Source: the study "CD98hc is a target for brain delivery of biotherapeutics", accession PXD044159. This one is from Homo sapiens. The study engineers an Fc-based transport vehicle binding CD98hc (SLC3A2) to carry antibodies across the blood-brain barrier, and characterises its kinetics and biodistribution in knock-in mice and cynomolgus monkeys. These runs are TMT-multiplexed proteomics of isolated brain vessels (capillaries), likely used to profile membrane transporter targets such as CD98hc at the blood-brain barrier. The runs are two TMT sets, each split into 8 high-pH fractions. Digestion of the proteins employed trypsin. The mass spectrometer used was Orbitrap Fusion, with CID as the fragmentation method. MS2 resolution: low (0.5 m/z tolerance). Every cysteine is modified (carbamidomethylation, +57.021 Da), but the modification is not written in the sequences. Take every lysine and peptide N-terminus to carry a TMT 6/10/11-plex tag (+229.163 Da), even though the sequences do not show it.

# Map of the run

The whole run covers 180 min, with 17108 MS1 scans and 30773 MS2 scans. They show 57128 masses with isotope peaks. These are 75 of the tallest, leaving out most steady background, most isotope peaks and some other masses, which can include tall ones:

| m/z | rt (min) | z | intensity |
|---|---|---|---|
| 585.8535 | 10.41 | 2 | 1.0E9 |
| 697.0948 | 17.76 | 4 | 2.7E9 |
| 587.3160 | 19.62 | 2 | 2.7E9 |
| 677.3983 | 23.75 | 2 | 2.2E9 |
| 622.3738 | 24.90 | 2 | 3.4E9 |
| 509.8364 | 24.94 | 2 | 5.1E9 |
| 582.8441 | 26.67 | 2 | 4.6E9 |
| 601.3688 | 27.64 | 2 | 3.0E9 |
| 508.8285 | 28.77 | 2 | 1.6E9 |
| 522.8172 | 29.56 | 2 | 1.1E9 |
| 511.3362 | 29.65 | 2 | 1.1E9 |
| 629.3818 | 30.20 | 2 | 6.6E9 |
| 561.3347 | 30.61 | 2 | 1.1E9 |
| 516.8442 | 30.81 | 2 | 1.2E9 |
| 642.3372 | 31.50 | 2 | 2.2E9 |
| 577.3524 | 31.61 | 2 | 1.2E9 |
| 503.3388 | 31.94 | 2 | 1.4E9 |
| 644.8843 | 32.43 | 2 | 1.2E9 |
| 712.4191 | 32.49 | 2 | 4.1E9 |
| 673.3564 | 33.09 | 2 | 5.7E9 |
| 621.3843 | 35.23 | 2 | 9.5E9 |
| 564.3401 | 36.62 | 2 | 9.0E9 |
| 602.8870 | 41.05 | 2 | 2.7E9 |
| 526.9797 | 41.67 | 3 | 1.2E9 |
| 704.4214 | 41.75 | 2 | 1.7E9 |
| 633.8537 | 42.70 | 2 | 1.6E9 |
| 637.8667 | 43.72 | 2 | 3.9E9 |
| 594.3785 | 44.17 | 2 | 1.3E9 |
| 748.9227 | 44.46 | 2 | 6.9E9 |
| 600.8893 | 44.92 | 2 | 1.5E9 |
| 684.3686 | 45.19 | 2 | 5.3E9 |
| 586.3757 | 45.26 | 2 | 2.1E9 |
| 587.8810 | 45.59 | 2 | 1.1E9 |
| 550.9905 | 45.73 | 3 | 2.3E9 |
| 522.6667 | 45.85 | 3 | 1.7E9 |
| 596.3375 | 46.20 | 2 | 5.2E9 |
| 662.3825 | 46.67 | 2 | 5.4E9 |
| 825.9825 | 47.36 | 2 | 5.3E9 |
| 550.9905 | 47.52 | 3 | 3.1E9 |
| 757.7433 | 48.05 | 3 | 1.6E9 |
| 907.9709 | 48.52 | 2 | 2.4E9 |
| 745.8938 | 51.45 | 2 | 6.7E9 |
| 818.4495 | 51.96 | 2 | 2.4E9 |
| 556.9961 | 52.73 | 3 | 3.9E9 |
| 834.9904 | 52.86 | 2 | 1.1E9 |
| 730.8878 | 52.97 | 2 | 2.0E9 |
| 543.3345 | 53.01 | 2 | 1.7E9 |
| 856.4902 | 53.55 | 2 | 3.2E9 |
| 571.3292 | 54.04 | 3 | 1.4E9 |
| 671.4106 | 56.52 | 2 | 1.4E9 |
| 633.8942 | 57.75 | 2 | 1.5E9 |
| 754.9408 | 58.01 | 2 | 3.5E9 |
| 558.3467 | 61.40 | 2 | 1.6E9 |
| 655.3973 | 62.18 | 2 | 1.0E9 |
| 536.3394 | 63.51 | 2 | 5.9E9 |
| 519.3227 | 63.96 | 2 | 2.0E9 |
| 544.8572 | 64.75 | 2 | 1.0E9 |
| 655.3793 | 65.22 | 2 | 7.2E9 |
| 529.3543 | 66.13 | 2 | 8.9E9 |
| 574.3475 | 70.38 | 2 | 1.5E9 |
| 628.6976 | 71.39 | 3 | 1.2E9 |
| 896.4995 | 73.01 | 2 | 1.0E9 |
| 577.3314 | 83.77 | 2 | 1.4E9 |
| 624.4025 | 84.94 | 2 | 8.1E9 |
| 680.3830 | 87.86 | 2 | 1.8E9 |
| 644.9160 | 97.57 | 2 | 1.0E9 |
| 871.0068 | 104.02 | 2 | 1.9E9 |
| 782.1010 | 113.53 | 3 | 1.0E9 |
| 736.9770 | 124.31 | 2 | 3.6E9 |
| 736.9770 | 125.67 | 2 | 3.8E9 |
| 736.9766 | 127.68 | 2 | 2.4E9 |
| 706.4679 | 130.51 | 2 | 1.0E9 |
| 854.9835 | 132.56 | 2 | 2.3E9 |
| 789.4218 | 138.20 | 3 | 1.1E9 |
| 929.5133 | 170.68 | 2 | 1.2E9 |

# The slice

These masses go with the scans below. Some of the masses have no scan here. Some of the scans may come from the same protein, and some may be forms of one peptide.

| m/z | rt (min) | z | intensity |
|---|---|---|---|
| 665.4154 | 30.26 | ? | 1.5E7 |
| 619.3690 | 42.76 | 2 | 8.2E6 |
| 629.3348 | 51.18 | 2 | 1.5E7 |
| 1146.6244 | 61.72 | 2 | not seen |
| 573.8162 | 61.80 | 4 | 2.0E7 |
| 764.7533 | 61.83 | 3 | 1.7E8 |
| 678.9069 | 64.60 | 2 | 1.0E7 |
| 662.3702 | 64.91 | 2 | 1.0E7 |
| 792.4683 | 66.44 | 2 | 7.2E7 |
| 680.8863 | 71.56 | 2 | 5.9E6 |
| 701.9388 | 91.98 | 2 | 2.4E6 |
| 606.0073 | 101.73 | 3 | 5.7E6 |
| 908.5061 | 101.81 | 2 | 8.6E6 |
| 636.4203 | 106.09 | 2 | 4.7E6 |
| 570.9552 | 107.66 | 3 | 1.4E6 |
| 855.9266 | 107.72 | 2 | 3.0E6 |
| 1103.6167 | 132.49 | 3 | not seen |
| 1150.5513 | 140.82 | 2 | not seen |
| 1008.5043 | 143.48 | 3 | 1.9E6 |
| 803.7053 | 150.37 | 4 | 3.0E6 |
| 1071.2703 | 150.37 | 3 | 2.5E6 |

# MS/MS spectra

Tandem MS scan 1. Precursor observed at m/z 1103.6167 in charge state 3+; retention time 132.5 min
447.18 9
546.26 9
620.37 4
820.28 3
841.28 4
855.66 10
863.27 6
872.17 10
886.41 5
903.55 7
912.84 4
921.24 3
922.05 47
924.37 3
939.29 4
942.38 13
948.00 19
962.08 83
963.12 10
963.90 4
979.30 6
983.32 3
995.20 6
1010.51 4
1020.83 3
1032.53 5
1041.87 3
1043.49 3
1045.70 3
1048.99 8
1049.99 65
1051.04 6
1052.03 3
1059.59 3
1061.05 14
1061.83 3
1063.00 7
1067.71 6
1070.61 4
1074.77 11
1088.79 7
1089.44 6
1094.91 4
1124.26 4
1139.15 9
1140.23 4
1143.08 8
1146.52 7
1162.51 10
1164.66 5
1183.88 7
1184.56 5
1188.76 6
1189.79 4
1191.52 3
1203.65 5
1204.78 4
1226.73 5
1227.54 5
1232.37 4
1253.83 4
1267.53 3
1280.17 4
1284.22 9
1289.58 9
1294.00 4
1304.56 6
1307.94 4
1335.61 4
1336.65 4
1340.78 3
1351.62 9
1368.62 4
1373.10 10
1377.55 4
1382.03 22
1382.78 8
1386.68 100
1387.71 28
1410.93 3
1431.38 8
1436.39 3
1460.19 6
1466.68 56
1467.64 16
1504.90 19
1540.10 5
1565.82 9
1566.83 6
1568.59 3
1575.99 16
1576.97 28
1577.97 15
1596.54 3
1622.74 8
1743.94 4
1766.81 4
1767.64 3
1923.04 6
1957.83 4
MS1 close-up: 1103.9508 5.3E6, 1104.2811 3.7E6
Possible peptides:
1. ATGSPVSIFVYDVKPGAEEQTQVAK | 98%
From: N-terminal kinase-like protein (SCYL1, Q96KG9)
What each peak is: {"y2": 447.18, "y6": 903.55, "y7": 1032.53, "y10": 1289.58, "y11": 1386.68, "y12": 1743.94, "y13++": 922.05, "y15++": 1061.05, "y19++": 1284.22, "y24++": 1504.90, "b8": 942.38, "b9": 1089.44, "b11": 1351.62, "b12": 1466.68, "b13": 1565.82, "b14": 1923.04, "b14++": 962.08, "b15++": 1010.51, "b17++": 1074.77, "b18++": 1139.15, "b19++": 1203.65, "b20++": 1267.53, "y6-NH3": 886.41, "y11-H2O": 1368.62, "y3 or b4": 546.26, "b22-H2O++ or y21-H2O++": 1373.10, "b22++ or y21++": 1382.03, "y11 M+1": 1387.71, "b12 M+1": 1467.64, "b13 M+1": 1566.83}

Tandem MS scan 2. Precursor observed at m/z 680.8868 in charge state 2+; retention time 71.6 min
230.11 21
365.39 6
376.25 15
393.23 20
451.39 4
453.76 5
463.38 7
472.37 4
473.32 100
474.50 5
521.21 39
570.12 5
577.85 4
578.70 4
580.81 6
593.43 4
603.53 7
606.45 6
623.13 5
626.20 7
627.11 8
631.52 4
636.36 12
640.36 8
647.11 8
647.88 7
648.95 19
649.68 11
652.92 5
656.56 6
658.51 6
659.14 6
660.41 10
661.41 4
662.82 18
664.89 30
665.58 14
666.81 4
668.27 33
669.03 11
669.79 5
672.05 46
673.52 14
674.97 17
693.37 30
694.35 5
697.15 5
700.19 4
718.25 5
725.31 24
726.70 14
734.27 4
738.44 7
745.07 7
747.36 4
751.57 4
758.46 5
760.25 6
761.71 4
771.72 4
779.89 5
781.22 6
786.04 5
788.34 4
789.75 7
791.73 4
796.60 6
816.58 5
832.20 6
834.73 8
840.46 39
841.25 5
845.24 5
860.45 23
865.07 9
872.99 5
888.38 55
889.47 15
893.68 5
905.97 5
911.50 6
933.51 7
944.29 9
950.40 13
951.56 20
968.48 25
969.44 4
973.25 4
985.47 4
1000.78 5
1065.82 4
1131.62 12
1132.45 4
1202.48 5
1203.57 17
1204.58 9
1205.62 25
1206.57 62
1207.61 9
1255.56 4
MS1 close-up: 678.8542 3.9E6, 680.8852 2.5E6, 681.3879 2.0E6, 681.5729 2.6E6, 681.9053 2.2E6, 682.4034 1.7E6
Possible peptides:
1. YQFGYPK | 99%
From: Galactose-3-O-sulfotransferase 4 (GAL3ST4, Q96RP7)
What each peak is: {"y1": 376.25, "y2": 473.32, "y3": 636.36, "y4": 693.37, "y5": 840.46, "y6": 968.48, "b1": 393.23, "b2": 521.21, "b3": 668.27, "b4": 725.31, "b5": 888.38, "b6": 985.47, "y6-NH3": 951.56, "a3": 640.36, "a5": 860.45, "p-H2O++": 672.05, "y2 M+1": 474.50, "y4 M+1": 694.35, "b5 M+1": 889.47, "y6 M+1": 969.44}

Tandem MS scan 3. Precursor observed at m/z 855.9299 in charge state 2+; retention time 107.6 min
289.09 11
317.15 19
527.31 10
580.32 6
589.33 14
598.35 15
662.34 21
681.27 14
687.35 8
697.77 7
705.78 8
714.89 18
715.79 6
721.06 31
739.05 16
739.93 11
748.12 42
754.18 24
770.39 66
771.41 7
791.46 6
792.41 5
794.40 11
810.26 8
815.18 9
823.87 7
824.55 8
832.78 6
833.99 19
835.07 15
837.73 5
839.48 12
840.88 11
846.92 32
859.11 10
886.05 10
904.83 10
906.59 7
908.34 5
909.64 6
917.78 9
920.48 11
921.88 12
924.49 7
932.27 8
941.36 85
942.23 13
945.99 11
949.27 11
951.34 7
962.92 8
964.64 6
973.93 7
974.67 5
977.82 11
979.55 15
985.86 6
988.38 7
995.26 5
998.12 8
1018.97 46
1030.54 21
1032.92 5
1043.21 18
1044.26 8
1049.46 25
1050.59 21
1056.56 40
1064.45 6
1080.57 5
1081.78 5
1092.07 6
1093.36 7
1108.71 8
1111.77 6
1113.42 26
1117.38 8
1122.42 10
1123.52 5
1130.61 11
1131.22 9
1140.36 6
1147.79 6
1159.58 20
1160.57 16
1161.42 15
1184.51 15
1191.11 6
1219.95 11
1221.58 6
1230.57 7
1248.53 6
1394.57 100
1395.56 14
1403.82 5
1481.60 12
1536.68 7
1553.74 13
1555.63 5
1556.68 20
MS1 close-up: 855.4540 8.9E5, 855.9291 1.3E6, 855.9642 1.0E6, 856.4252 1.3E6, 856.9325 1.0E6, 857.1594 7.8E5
Possible peptides:
1. SPLAGDFISMQCR | 99%
From: Actin-like protein 6B (ACTL6B, O94805)
What each peak is: {"y5": 681.27, "y6": 794.40, "y7": 941.36, "y8": 1056.56, "y9": 1113.42, "y10": 1184.51, "y12": 1394.57, "y12++": 697.77, "b1": 317.15, "b3": 527.31, "b4": 598.35, "b6": 770.39, "b8": 1030.54, "b10": 1248.53, "b12": 1536.68, "b4-H2O": 580.32, "b10-H2O": 1230.57, "a1": 289.09, "p-H2O++": 846.92, "b6 M+1": 771.41, "y7 M+1": 942.23, "y12 M+1": 1395.56}

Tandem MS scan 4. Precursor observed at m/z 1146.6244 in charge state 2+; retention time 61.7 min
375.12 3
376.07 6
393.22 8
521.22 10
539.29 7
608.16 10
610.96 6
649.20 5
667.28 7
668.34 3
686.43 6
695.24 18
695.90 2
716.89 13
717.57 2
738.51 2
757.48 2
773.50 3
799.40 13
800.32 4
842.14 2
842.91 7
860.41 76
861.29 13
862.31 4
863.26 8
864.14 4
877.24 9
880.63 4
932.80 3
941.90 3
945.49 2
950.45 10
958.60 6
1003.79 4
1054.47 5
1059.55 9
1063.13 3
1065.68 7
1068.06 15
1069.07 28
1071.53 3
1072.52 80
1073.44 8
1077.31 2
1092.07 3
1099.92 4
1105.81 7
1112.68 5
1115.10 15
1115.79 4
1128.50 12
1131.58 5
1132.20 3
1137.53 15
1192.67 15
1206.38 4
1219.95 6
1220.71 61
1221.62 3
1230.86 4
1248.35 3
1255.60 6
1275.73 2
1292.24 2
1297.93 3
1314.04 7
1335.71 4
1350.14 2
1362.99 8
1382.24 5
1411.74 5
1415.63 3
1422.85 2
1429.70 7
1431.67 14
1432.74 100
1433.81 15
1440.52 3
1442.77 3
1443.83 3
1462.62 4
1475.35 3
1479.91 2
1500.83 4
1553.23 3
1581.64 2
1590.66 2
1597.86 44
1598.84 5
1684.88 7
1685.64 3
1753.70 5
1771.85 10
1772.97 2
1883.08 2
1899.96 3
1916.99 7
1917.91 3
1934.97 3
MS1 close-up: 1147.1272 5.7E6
Possible peptides:
1. YQSSPAKPDSSFYK | 99%
From: Band 3 anion transport protein (SLC4A1, P02730)
What each peak is: {"y2": 539.29, "y3": 686.43, "y4": 773.50, "y5": 860.41, "y7": 1072.52, "y8": 1429.70, "y9": 1500.83, "y10": 1597.86, "y10++": 799.40, "y11": 1684.88, "y11++": 842.91, "y12": 1771.85, "y13++": 950.45, "b1": 393.22, "b2": 521.22, "b3": 608.16, "b4": 695.24, "b6": 863.26, "b7": 1220.71, "b9": 1432.74, "b9++": 716.89, "b13": 1916.99, "y7-H2O": 1054.47, "y8-H2O": 1411.74, "b9-NH3": 1415.63, "a4": 667.28, "a7": 1192.67, "p-H2O++": 1137.53, "y5 M+1": 861.29, "b6 M+1": 864.14, "y7 M+1": 1073.44, "b7 M+1": 1221.62, "b9 M+1": 1433.81, "y10 M+1": 1598.84, "y12 M+1": 1772.97, "b13 M+1": 1917.91}

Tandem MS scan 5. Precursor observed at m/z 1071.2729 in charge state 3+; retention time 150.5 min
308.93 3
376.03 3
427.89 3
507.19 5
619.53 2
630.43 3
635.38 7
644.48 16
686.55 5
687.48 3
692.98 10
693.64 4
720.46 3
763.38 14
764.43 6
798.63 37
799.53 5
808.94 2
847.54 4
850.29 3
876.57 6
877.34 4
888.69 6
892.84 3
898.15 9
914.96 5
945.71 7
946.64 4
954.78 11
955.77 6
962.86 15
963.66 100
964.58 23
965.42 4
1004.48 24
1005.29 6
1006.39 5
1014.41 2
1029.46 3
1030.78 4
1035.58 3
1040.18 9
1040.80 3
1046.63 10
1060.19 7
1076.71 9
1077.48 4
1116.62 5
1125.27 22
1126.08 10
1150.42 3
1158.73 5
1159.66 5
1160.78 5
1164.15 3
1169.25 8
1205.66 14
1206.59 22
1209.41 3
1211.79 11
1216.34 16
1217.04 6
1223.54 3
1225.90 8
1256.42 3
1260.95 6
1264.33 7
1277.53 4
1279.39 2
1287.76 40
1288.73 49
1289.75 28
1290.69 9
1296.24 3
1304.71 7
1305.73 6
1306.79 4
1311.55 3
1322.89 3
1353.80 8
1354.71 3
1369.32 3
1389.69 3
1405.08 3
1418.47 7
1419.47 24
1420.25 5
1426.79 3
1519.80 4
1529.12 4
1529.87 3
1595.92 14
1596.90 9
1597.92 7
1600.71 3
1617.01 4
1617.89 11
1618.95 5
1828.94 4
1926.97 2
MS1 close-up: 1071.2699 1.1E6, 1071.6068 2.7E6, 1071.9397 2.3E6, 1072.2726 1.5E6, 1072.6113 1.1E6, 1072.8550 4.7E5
Possible peptides:
1. VKPVFEEPPNPTNVEISLQQMK | 99%
From: Tropomodulin-2 (TMOD2, Q9NZR1)
What each peak is: {"y3": 635.38, "y4": 763.38, "y5": 876.57, "y7": 1076.71, "y8": 1205.66, "y9": 1304.71, "y11": 1519.80, "y12": 1617.01, "y12++": 808.94, "y15++": 962.86, "b2": 686.55, "b6": 1158.73, "b7": 1287.76, "b7++": 644.48, "b8++": 692.98, "b10": 1595.92, "b10++": 798.63, "b13++": 954.78, "b14++": 1004.48, "b16++": 1125.27, "b19++": 1288.73, "b18-H2O++": 1216.34, "y19-NH3++ or y19-H2O++": 1206.59, "b2 M+1": 687.48, "y4 M+1": 764.43, "y9 M+1": 1305.73, "b10 M+1": 1596.90}

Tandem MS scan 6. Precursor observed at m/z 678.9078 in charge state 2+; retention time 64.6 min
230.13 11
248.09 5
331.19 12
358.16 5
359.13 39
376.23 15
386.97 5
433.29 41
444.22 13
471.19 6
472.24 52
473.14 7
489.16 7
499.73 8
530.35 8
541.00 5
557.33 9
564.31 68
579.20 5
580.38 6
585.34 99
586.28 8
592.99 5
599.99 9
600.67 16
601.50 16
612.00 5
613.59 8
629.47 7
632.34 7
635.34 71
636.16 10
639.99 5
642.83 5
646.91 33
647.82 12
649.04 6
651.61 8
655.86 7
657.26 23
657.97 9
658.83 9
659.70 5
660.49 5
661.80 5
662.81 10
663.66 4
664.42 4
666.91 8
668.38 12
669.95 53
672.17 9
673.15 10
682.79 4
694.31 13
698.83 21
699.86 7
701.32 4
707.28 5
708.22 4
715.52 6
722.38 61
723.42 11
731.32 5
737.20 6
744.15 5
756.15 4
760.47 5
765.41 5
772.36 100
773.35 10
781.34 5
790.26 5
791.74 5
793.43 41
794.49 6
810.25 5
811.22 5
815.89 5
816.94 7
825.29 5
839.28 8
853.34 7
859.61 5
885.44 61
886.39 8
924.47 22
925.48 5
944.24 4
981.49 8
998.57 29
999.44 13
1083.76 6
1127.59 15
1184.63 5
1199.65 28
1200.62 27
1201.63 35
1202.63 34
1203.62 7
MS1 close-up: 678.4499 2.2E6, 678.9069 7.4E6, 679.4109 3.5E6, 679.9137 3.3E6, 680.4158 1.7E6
Possible peptides:
1. EILHAMGK | 99%
From: Amine oxidase [flavin-containing] B (MAOB, P27338)
What each peak is: {"y1": 376.23, "y2": 433.29, "y3": 564.31, "y4": 635.34, "y5": 772.36, "y6": 885.44, "y7": 998.57, "y7++": 499.73, "b1": 359.13, "b2": 472.24, "b3": 585.34, "b4": 722.38, "b5": 793.43, "b6": 924.47, "a1": 331.19, "a2": 444.22, "a3": 557.33, "a5": 765.41, "p-H2O++": 669.95, "b2 M+1": 473.14, "b3 M+1": 586.28, "y4 M+1": 636.16, "b4 M+1": 723.42, "y5 M+1": 773.35, "b5 M+1": 794.49, "y6 M+1": 886.39, "b6 M+1": 925.48, "y7 M+1": 999.44}

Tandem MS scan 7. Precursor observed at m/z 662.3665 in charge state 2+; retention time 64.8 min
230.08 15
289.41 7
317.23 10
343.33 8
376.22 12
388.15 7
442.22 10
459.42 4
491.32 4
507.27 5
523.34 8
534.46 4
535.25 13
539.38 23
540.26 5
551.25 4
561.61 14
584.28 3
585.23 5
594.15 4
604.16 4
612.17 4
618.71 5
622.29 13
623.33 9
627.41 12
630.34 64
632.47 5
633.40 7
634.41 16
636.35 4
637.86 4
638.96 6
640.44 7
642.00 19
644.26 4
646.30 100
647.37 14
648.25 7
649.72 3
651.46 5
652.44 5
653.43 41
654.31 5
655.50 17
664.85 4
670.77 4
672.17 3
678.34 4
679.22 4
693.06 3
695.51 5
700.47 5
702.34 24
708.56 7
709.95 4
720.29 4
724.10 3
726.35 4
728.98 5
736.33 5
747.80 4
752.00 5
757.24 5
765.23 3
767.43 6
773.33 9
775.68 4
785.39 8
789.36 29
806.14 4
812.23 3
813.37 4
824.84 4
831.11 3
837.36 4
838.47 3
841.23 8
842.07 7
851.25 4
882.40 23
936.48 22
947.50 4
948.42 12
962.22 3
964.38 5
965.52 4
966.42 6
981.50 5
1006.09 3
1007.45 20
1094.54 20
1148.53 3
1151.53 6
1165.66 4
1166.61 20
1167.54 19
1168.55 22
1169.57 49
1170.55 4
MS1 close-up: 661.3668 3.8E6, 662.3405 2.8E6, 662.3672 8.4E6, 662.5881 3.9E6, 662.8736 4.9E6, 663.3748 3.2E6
Possible peptides:
1. SAFSYYK | 90%
From: Galactose-3-O-sulfotransferase 4 (GAL3ST4, Q96RP7)
What each peak is: {"y1": 376.22, "y2": 539.38, "y3": 702.34, "y4": 789.36, "y5": 936.48, "y6": 1007.45, "b1": 317.23, "b2": 388.15, "b3": 535.25, "b4": 622.29, "b5": 785.39, "b6": 948.42, "b5-H2O": 767.43, "a3": 507.27, "p-H2O++": 653.43, "y2 M+1": 540.26}

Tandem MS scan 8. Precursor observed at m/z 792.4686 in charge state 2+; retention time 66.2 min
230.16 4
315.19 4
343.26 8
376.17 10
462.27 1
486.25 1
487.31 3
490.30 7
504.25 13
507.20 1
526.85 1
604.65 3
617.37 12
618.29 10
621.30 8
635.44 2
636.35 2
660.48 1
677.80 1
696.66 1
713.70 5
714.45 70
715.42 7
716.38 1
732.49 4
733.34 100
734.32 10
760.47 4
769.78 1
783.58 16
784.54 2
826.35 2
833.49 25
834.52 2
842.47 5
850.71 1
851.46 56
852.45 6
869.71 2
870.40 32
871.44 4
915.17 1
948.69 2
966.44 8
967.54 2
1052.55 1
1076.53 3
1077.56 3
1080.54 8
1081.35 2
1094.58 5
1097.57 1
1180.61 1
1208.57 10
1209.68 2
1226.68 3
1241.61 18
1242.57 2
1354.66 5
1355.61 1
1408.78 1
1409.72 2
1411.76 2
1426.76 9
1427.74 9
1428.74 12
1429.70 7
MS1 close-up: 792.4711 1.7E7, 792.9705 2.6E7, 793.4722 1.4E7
Possible peptides:
1. IFQDHPLQK | 99%
From: Band 3 anion transport protein (SLC4A1, P02730)
What each peak is: {"y1": 376.17, "y2": 504.25, "y3": 617.37, "y4": 714.45, "y5": 851.46, "y6": 966.44, "y7": 1094.58, "y8": 1241.61, "y8++": 621.30, "b1": 343.26, "b2": 490.30, "b3": 618.29, "b4": 733.34, "b5": 870.40, "b7": 1080.54, "b8": 1208.57, "y2-NH3": 487.31, "y5-H2O": 833.49, "y7-H2O": 1076.53, "y7-NH3": 1077.56, "a1": 315.19, "a2": 462.27, "a5": 842.47, "p-H2O++": 783.58, "b4 M+1": 734.32, "b5 M+1": 871.44, "b7 M+1": 1081.35, "b8 M+1": 1209.68, "y8 M+1": 1242.57}

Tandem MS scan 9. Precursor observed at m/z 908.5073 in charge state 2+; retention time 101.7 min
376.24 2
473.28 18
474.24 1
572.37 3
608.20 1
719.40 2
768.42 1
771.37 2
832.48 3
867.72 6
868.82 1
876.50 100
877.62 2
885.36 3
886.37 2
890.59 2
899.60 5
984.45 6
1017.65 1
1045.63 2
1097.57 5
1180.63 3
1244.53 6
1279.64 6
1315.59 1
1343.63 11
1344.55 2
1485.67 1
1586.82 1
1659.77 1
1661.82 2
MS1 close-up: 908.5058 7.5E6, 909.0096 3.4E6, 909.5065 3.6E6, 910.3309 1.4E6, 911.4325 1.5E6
Possible peptides:
1. TYNYNVLM[Oxidation]VPK | 99%
From: Band 3 anion transport protein (SLC4A1, P02730)
What each peak is: {"y1": 376.24, "y2": 473.28, "y3": 572.37, "y4": 719.40, "y5": 832.48, "b4": 771.37, "b5": 885.36, "b6": 984.45, "b7": 1097.57, "b8": 1244.53, "b9": 1343.63, "p-H2O++": 899.60, "y2 M+1": 474.24, "b5 M+1": 886.37, "b9 M+1": 1344.55}

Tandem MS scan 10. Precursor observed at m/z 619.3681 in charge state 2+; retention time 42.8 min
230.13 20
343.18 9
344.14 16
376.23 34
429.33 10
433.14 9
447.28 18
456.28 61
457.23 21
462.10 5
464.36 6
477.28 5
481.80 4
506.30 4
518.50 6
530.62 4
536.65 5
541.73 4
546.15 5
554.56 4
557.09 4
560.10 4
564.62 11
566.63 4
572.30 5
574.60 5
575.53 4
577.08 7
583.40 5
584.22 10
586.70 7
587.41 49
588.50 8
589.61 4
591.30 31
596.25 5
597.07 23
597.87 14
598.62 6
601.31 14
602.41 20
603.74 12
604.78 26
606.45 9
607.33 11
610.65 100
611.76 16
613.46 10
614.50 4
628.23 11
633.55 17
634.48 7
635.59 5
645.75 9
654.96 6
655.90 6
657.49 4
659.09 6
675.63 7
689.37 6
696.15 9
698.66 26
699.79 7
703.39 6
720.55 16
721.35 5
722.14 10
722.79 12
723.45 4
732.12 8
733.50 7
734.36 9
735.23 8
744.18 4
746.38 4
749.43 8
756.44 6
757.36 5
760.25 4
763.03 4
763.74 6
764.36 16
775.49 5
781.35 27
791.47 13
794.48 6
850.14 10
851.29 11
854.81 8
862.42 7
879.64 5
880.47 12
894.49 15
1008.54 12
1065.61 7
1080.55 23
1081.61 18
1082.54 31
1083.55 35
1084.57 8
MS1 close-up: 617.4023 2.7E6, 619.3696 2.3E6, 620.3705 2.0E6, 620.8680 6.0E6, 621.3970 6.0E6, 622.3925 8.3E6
Possible peptides:
1. NLGNYAK | 90%
From: Leucine-rich repeat-containing protein 17 (LRRC17, Q8N6Y2)
What each peak is: {"y1": 376.23, "y2": 447.28, "y5": 781.35, "y6": 894.49, "b1": 344.14, "b2": 457.23, "b4": 628.23, "b5": 791.47, "b6": 862.42, "y5-NH3": 764.36, "a2 or y2-H2O": 429.33, "p-H2O++": 610.65}

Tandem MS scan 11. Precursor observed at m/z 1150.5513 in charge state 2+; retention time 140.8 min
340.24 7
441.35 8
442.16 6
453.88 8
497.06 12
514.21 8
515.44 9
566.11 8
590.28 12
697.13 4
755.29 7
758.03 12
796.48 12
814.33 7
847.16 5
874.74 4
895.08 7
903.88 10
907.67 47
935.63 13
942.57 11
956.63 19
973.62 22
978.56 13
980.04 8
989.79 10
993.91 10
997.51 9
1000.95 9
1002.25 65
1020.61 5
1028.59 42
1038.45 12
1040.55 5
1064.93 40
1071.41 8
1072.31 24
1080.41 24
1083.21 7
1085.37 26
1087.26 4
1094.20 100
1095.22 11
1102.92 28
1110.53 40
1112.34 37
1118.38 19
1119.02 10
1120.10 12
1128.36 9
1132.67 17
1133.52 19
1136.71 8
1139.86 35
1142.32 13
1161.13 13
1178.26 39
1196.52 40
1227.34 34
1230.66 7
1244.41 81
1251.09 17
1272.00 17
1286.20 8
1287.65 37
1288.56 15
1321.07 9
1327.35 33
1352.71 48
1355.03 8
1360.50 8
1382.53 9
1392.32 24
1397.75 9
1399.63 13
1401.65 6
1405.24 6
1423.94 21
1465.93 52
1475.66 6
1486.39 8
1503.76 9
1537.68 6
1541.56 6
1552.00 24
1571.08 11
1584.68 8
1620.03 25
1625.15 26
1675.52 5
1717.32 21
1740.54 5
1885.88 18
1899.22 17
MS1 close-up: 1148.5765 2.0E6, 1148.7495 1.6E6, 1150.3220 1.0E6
Possible peptides: no peptide assigned

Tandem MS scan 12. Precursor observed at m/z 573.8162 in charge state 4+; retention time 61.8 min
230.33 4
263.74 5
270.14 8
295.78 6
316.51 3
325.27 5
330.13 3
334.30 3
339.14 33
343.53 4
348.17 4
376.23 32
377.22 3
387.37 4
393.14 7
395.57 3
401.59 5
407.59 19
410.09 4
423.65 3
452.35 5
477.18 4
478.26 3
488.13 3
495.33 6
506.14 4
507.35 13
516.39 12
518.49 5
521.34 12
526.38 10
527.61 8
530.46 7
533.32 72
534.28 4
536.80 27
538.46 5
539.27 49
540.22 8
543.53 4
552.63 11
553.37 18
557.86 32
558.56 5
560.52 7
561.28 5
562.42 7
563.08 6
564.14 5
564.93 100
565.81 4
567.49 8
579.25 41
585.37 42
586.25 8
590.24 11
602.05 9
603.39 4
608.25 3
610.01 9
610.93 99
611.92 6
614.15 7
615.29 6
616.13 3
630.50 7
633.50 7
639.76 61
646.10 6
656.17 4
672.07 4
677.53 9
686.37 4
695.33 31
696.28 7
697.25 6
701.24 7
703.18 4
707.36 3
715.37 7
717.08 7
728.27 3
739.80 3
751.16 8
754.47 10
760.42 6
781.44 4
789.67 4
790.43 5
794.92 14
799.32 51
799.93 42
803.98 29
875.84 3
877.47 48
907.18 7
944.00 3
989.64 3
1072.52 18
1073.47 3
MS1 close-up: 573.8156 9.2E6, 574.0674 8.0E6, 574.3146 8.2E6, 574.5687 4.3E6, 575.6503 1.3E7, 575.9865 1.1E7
Same neutral mass as scan 4, in a different charge state and at about the same time. Recurring here: scan 4's b1, b3, b4, y2, y3, y7 and y10++.
Possible peptides:
1. YQSSPAKPDSSFYK | 99%
From: Band 3 anion transport protein (SLC4A1, P02730)
What each peak is: {"y1": 376.23, "y2": 539.27, "y2++": 270.14, "y3": 686.37, "y7": 1072.52, "y7++": 536.80, "y8++": 715.37, "y10++": 799.32, "y10+++": 533.32, "b1": 393.14, "b3": 608.25, "b4": 695.33, "b7++": 610.93, "b10++": 760.42, "b11++": 803.98, "b12++": 877.47, "b3-H2O": 590.24, "b7-H2O++": 602.05, "b11-H2O++": 794.92, "b2 or y2-H2O": 521.34, "y1 M+1": 377.22, "y2 M+1": 540.22, "b4 M+1": 696.28, "y7 M+1": 1073.47}

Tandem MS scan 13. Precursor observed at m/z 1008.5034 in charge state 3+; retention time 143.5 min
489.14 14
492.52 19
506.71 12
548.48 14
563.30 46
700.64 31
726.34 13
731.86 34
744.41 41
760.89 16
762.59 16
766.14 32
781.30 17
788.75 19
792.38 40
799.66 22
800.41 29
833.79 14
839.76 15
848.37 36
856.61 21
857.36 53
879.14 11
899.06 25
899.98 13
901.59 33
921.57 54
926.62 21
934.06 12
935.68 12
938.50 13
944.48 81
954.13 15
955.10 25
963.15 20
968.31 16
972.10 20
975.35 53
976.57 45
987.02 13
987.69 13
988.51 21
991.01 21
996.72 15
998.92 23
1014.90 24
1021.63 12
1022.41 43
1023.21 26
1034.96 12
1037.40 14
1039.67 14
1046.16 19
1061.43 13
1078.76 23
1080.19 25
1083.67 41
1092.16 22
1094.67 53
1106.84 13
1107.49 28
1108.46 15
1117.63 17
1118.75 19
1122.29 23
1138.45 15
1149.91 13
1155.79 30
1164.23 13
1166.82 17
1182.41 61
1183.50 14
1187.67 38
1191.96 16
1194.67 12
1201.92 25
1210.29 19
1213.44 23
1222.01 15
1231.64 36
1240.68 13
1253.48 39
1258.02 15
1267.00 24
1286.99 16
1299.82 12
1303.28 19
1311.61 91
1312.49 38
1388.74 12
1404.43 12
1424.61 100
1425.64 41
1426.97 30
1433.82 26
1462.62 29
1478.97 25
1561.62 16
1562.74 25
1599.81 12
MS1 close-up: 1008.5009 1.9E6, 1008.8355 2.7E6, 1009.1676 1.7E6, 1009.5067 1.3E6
Possible peptides:
1. AALTSALSIQNYHLECTETQAWMR | 99%
From: Spectrin beta chain, non-erythrocytic 2 (SPTBN2, O15020)
What each peak is: {"y4": 563.30, "y6": 792.38, "y8": 1022.41, "y9": 1182.41, "y10": 1311.61, "y11": 1424.61, "y12": 1561.62, "y12++": 781.30, "b6": 744.41, "b8": 944.48, "b11": 1299.82, "b12++": 731.86, "b13": 1599.81, "b13++": 800.41, "b21++": 1267.00, "b6-H2O": 726.34, "b8-H2O": 926.62, "b7 or b14++": 857.36, "b15++ or y7": 921.57, "y9 M+1": 1183.50, "y10 M+1": 1312.49, "y11 M+1": 1425.64}

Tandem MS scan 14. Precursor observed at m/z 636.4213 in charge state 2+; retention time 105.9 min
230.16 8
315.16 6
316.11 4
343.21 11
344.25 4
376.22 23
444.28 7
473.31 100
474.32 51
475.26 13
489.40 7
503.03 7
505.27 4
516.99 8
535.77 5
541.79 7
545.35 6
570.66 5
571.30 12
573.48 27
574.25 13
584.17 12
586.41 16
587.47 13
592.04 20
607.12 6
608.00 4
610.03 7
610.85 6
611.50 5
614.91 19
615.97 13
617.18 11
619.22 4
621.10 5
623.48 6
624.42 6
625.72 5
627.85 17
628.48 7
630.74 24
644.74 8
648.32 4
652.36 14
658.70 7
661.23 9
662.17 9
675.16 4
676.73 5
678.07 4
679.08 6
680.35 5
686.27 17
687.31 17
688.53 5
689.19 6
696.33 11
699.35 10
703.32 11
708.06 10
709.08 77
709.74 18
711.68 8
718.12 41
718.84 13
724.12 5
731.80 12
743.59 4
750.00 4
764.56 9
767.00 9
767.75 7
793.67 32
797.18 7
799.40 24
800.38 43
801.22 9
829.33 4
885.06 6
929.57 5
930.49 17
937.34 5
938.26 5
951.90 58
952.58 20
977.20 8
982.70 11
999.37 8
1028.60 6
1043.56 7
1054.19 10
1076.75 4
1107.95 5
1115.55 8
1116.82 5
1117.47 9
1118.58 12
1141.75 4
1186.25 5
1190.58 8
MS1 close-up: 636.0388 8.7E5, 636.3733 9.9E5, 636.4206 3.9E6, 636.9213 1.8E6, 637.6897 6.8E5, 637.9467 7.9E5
Possible peptides:
1. LTEIIPK | 98%
From: Integrin beta-2 (ITGB2, P05107)
What each peak is: {"y1": 376.22, "y2": 473.31, "y3": 586.41, "y4": 699.35, "y6": 929.57, "b1": 343.21, "b2": 444.28, "b3": 573.48, "b4": 686.27, "b5": 799.40, "a1": 315.16, "a3": 545.35}

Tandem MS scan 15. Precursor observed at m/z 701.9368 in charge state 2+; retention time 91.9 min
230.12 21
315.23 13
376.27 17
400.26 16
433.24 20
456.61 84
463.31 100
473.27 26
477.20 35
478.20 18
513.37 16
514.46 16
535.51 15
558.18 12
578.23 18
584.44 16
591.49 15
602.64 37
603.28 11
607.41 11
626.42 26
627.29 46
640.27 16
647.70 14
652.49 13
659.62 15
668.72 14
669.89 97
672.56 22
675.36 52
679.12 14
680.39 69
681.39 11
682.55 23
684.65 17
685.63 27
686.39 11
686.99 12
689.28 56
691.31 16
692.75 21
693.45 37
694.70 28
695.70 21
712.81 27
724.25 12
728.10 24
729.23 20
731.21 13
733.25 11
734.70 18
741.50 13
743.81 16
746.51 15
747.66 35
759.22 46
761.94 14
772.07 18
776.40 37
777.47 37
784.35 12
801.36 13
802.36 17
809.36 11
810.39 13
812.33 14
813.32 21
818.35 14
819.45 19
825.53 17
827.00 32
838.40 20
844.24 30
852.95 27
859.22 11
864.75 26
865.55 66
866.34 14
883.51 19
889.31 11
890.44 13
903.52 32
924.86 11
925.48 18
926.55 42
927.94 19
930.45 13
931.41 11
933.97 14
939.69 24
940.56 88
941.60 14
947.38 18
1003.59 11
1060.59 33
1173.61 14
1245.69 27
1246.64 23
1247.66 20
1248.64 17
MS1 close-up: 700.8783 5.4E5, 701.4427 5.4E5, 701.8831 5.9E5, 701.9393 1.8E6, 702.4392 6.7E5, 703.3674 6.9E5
Possible peptides:
1. ILQQLDSK | 99%
From: Receptor-type tyrosine-protein phosphatase beta (PTPRB, P23467)
What each peak is: {"y1": 376.27, "y2": 463.31, "y3": 578.23, "y4": 691.31, "y5": 819.45, "y6": 947.38, "y7": 1060.59, "b3": 584.44, "b5": 825.53, "b6": 940.56, "a1": 315.23, "b6 M+1": 941.60}

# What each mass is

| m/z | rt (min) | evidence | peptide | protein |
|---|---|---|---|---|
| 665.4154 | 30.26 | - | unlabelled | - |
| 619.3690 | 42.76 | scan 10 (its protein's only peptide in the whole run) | NLGNYAK | LRRC17 (rests on one peptide) |
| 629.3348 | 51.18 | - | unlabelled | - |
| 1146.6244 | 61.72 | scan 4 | YQSSPAKPDSSFYK | SLC4A1 |
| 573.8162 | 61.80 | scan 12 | YQSSPAKPDSSFYK | SLC4A1 |
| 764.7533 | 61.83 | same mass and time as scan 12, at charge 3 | YQSSPAKPDSSFYK | SLC4A1 |
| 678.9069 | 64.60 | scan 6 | EILHAMGK | MAOB |
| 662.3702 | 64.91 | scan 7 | SAFSYYK | GAL3ST4 |
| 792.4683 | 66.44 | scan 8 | IFQDHPLQK | SLC4A1 |
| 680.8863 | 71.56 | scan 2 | YQFGYPK | GAL3ST4 |
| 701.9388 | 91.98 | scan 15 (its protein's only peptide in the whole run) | ILQQLDSK | PTPRB (rests on one peptide) |
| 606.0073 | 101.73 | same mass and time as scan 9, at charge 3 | TYNYNVLM[Oxidation]VPK | SLC4A1 |
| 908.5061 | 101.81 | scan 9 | TYNYNVLM[Oxidation]VPK | SLC4A1 |
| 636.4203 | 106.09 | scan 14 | LTEIIPK | ITGB2 |
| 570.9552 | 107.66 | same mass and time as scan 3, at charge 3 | SPLAGDFISMQCR | ACTL6B |
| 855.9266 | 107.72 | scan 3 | SPLAGDFISMQCR | ACTL6B |
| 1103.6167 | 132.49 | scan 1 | ATGSPVSIFVYDVKPGAEEQTQVAK | SCYL1 |
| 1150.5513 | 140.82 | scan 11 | unlabelled | - |
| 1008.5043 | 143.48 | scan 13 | AALTSALSIQNYHLECTETQAWMR | SPTBN2 |
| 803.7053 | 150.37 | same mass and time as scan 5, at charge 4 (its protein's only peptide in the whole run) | VKPVFEEPPNPTNVEISLQQMK | TMOD2 (rests on one peptide) |
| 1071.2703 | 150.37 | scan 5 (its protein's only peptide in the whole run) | VKPVFEEPPNPTNVEISLQQMK | TMOD2 (rests on one peptide) |

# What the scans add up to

- Scans 2 and 7: 2 peptides of Galactose-3-O-sulfotransferase 4 (GAL3ST4, Q96RP7). These scans cover residues 103-109 and 167-173 of its 486 residues.
- Scans 4, 8, 9 and 12: 3 peptides of Band 3 anion transport protein (SLC4A1, P02730). These scans cover residues 347-360 and 543-562 of its 911 residues.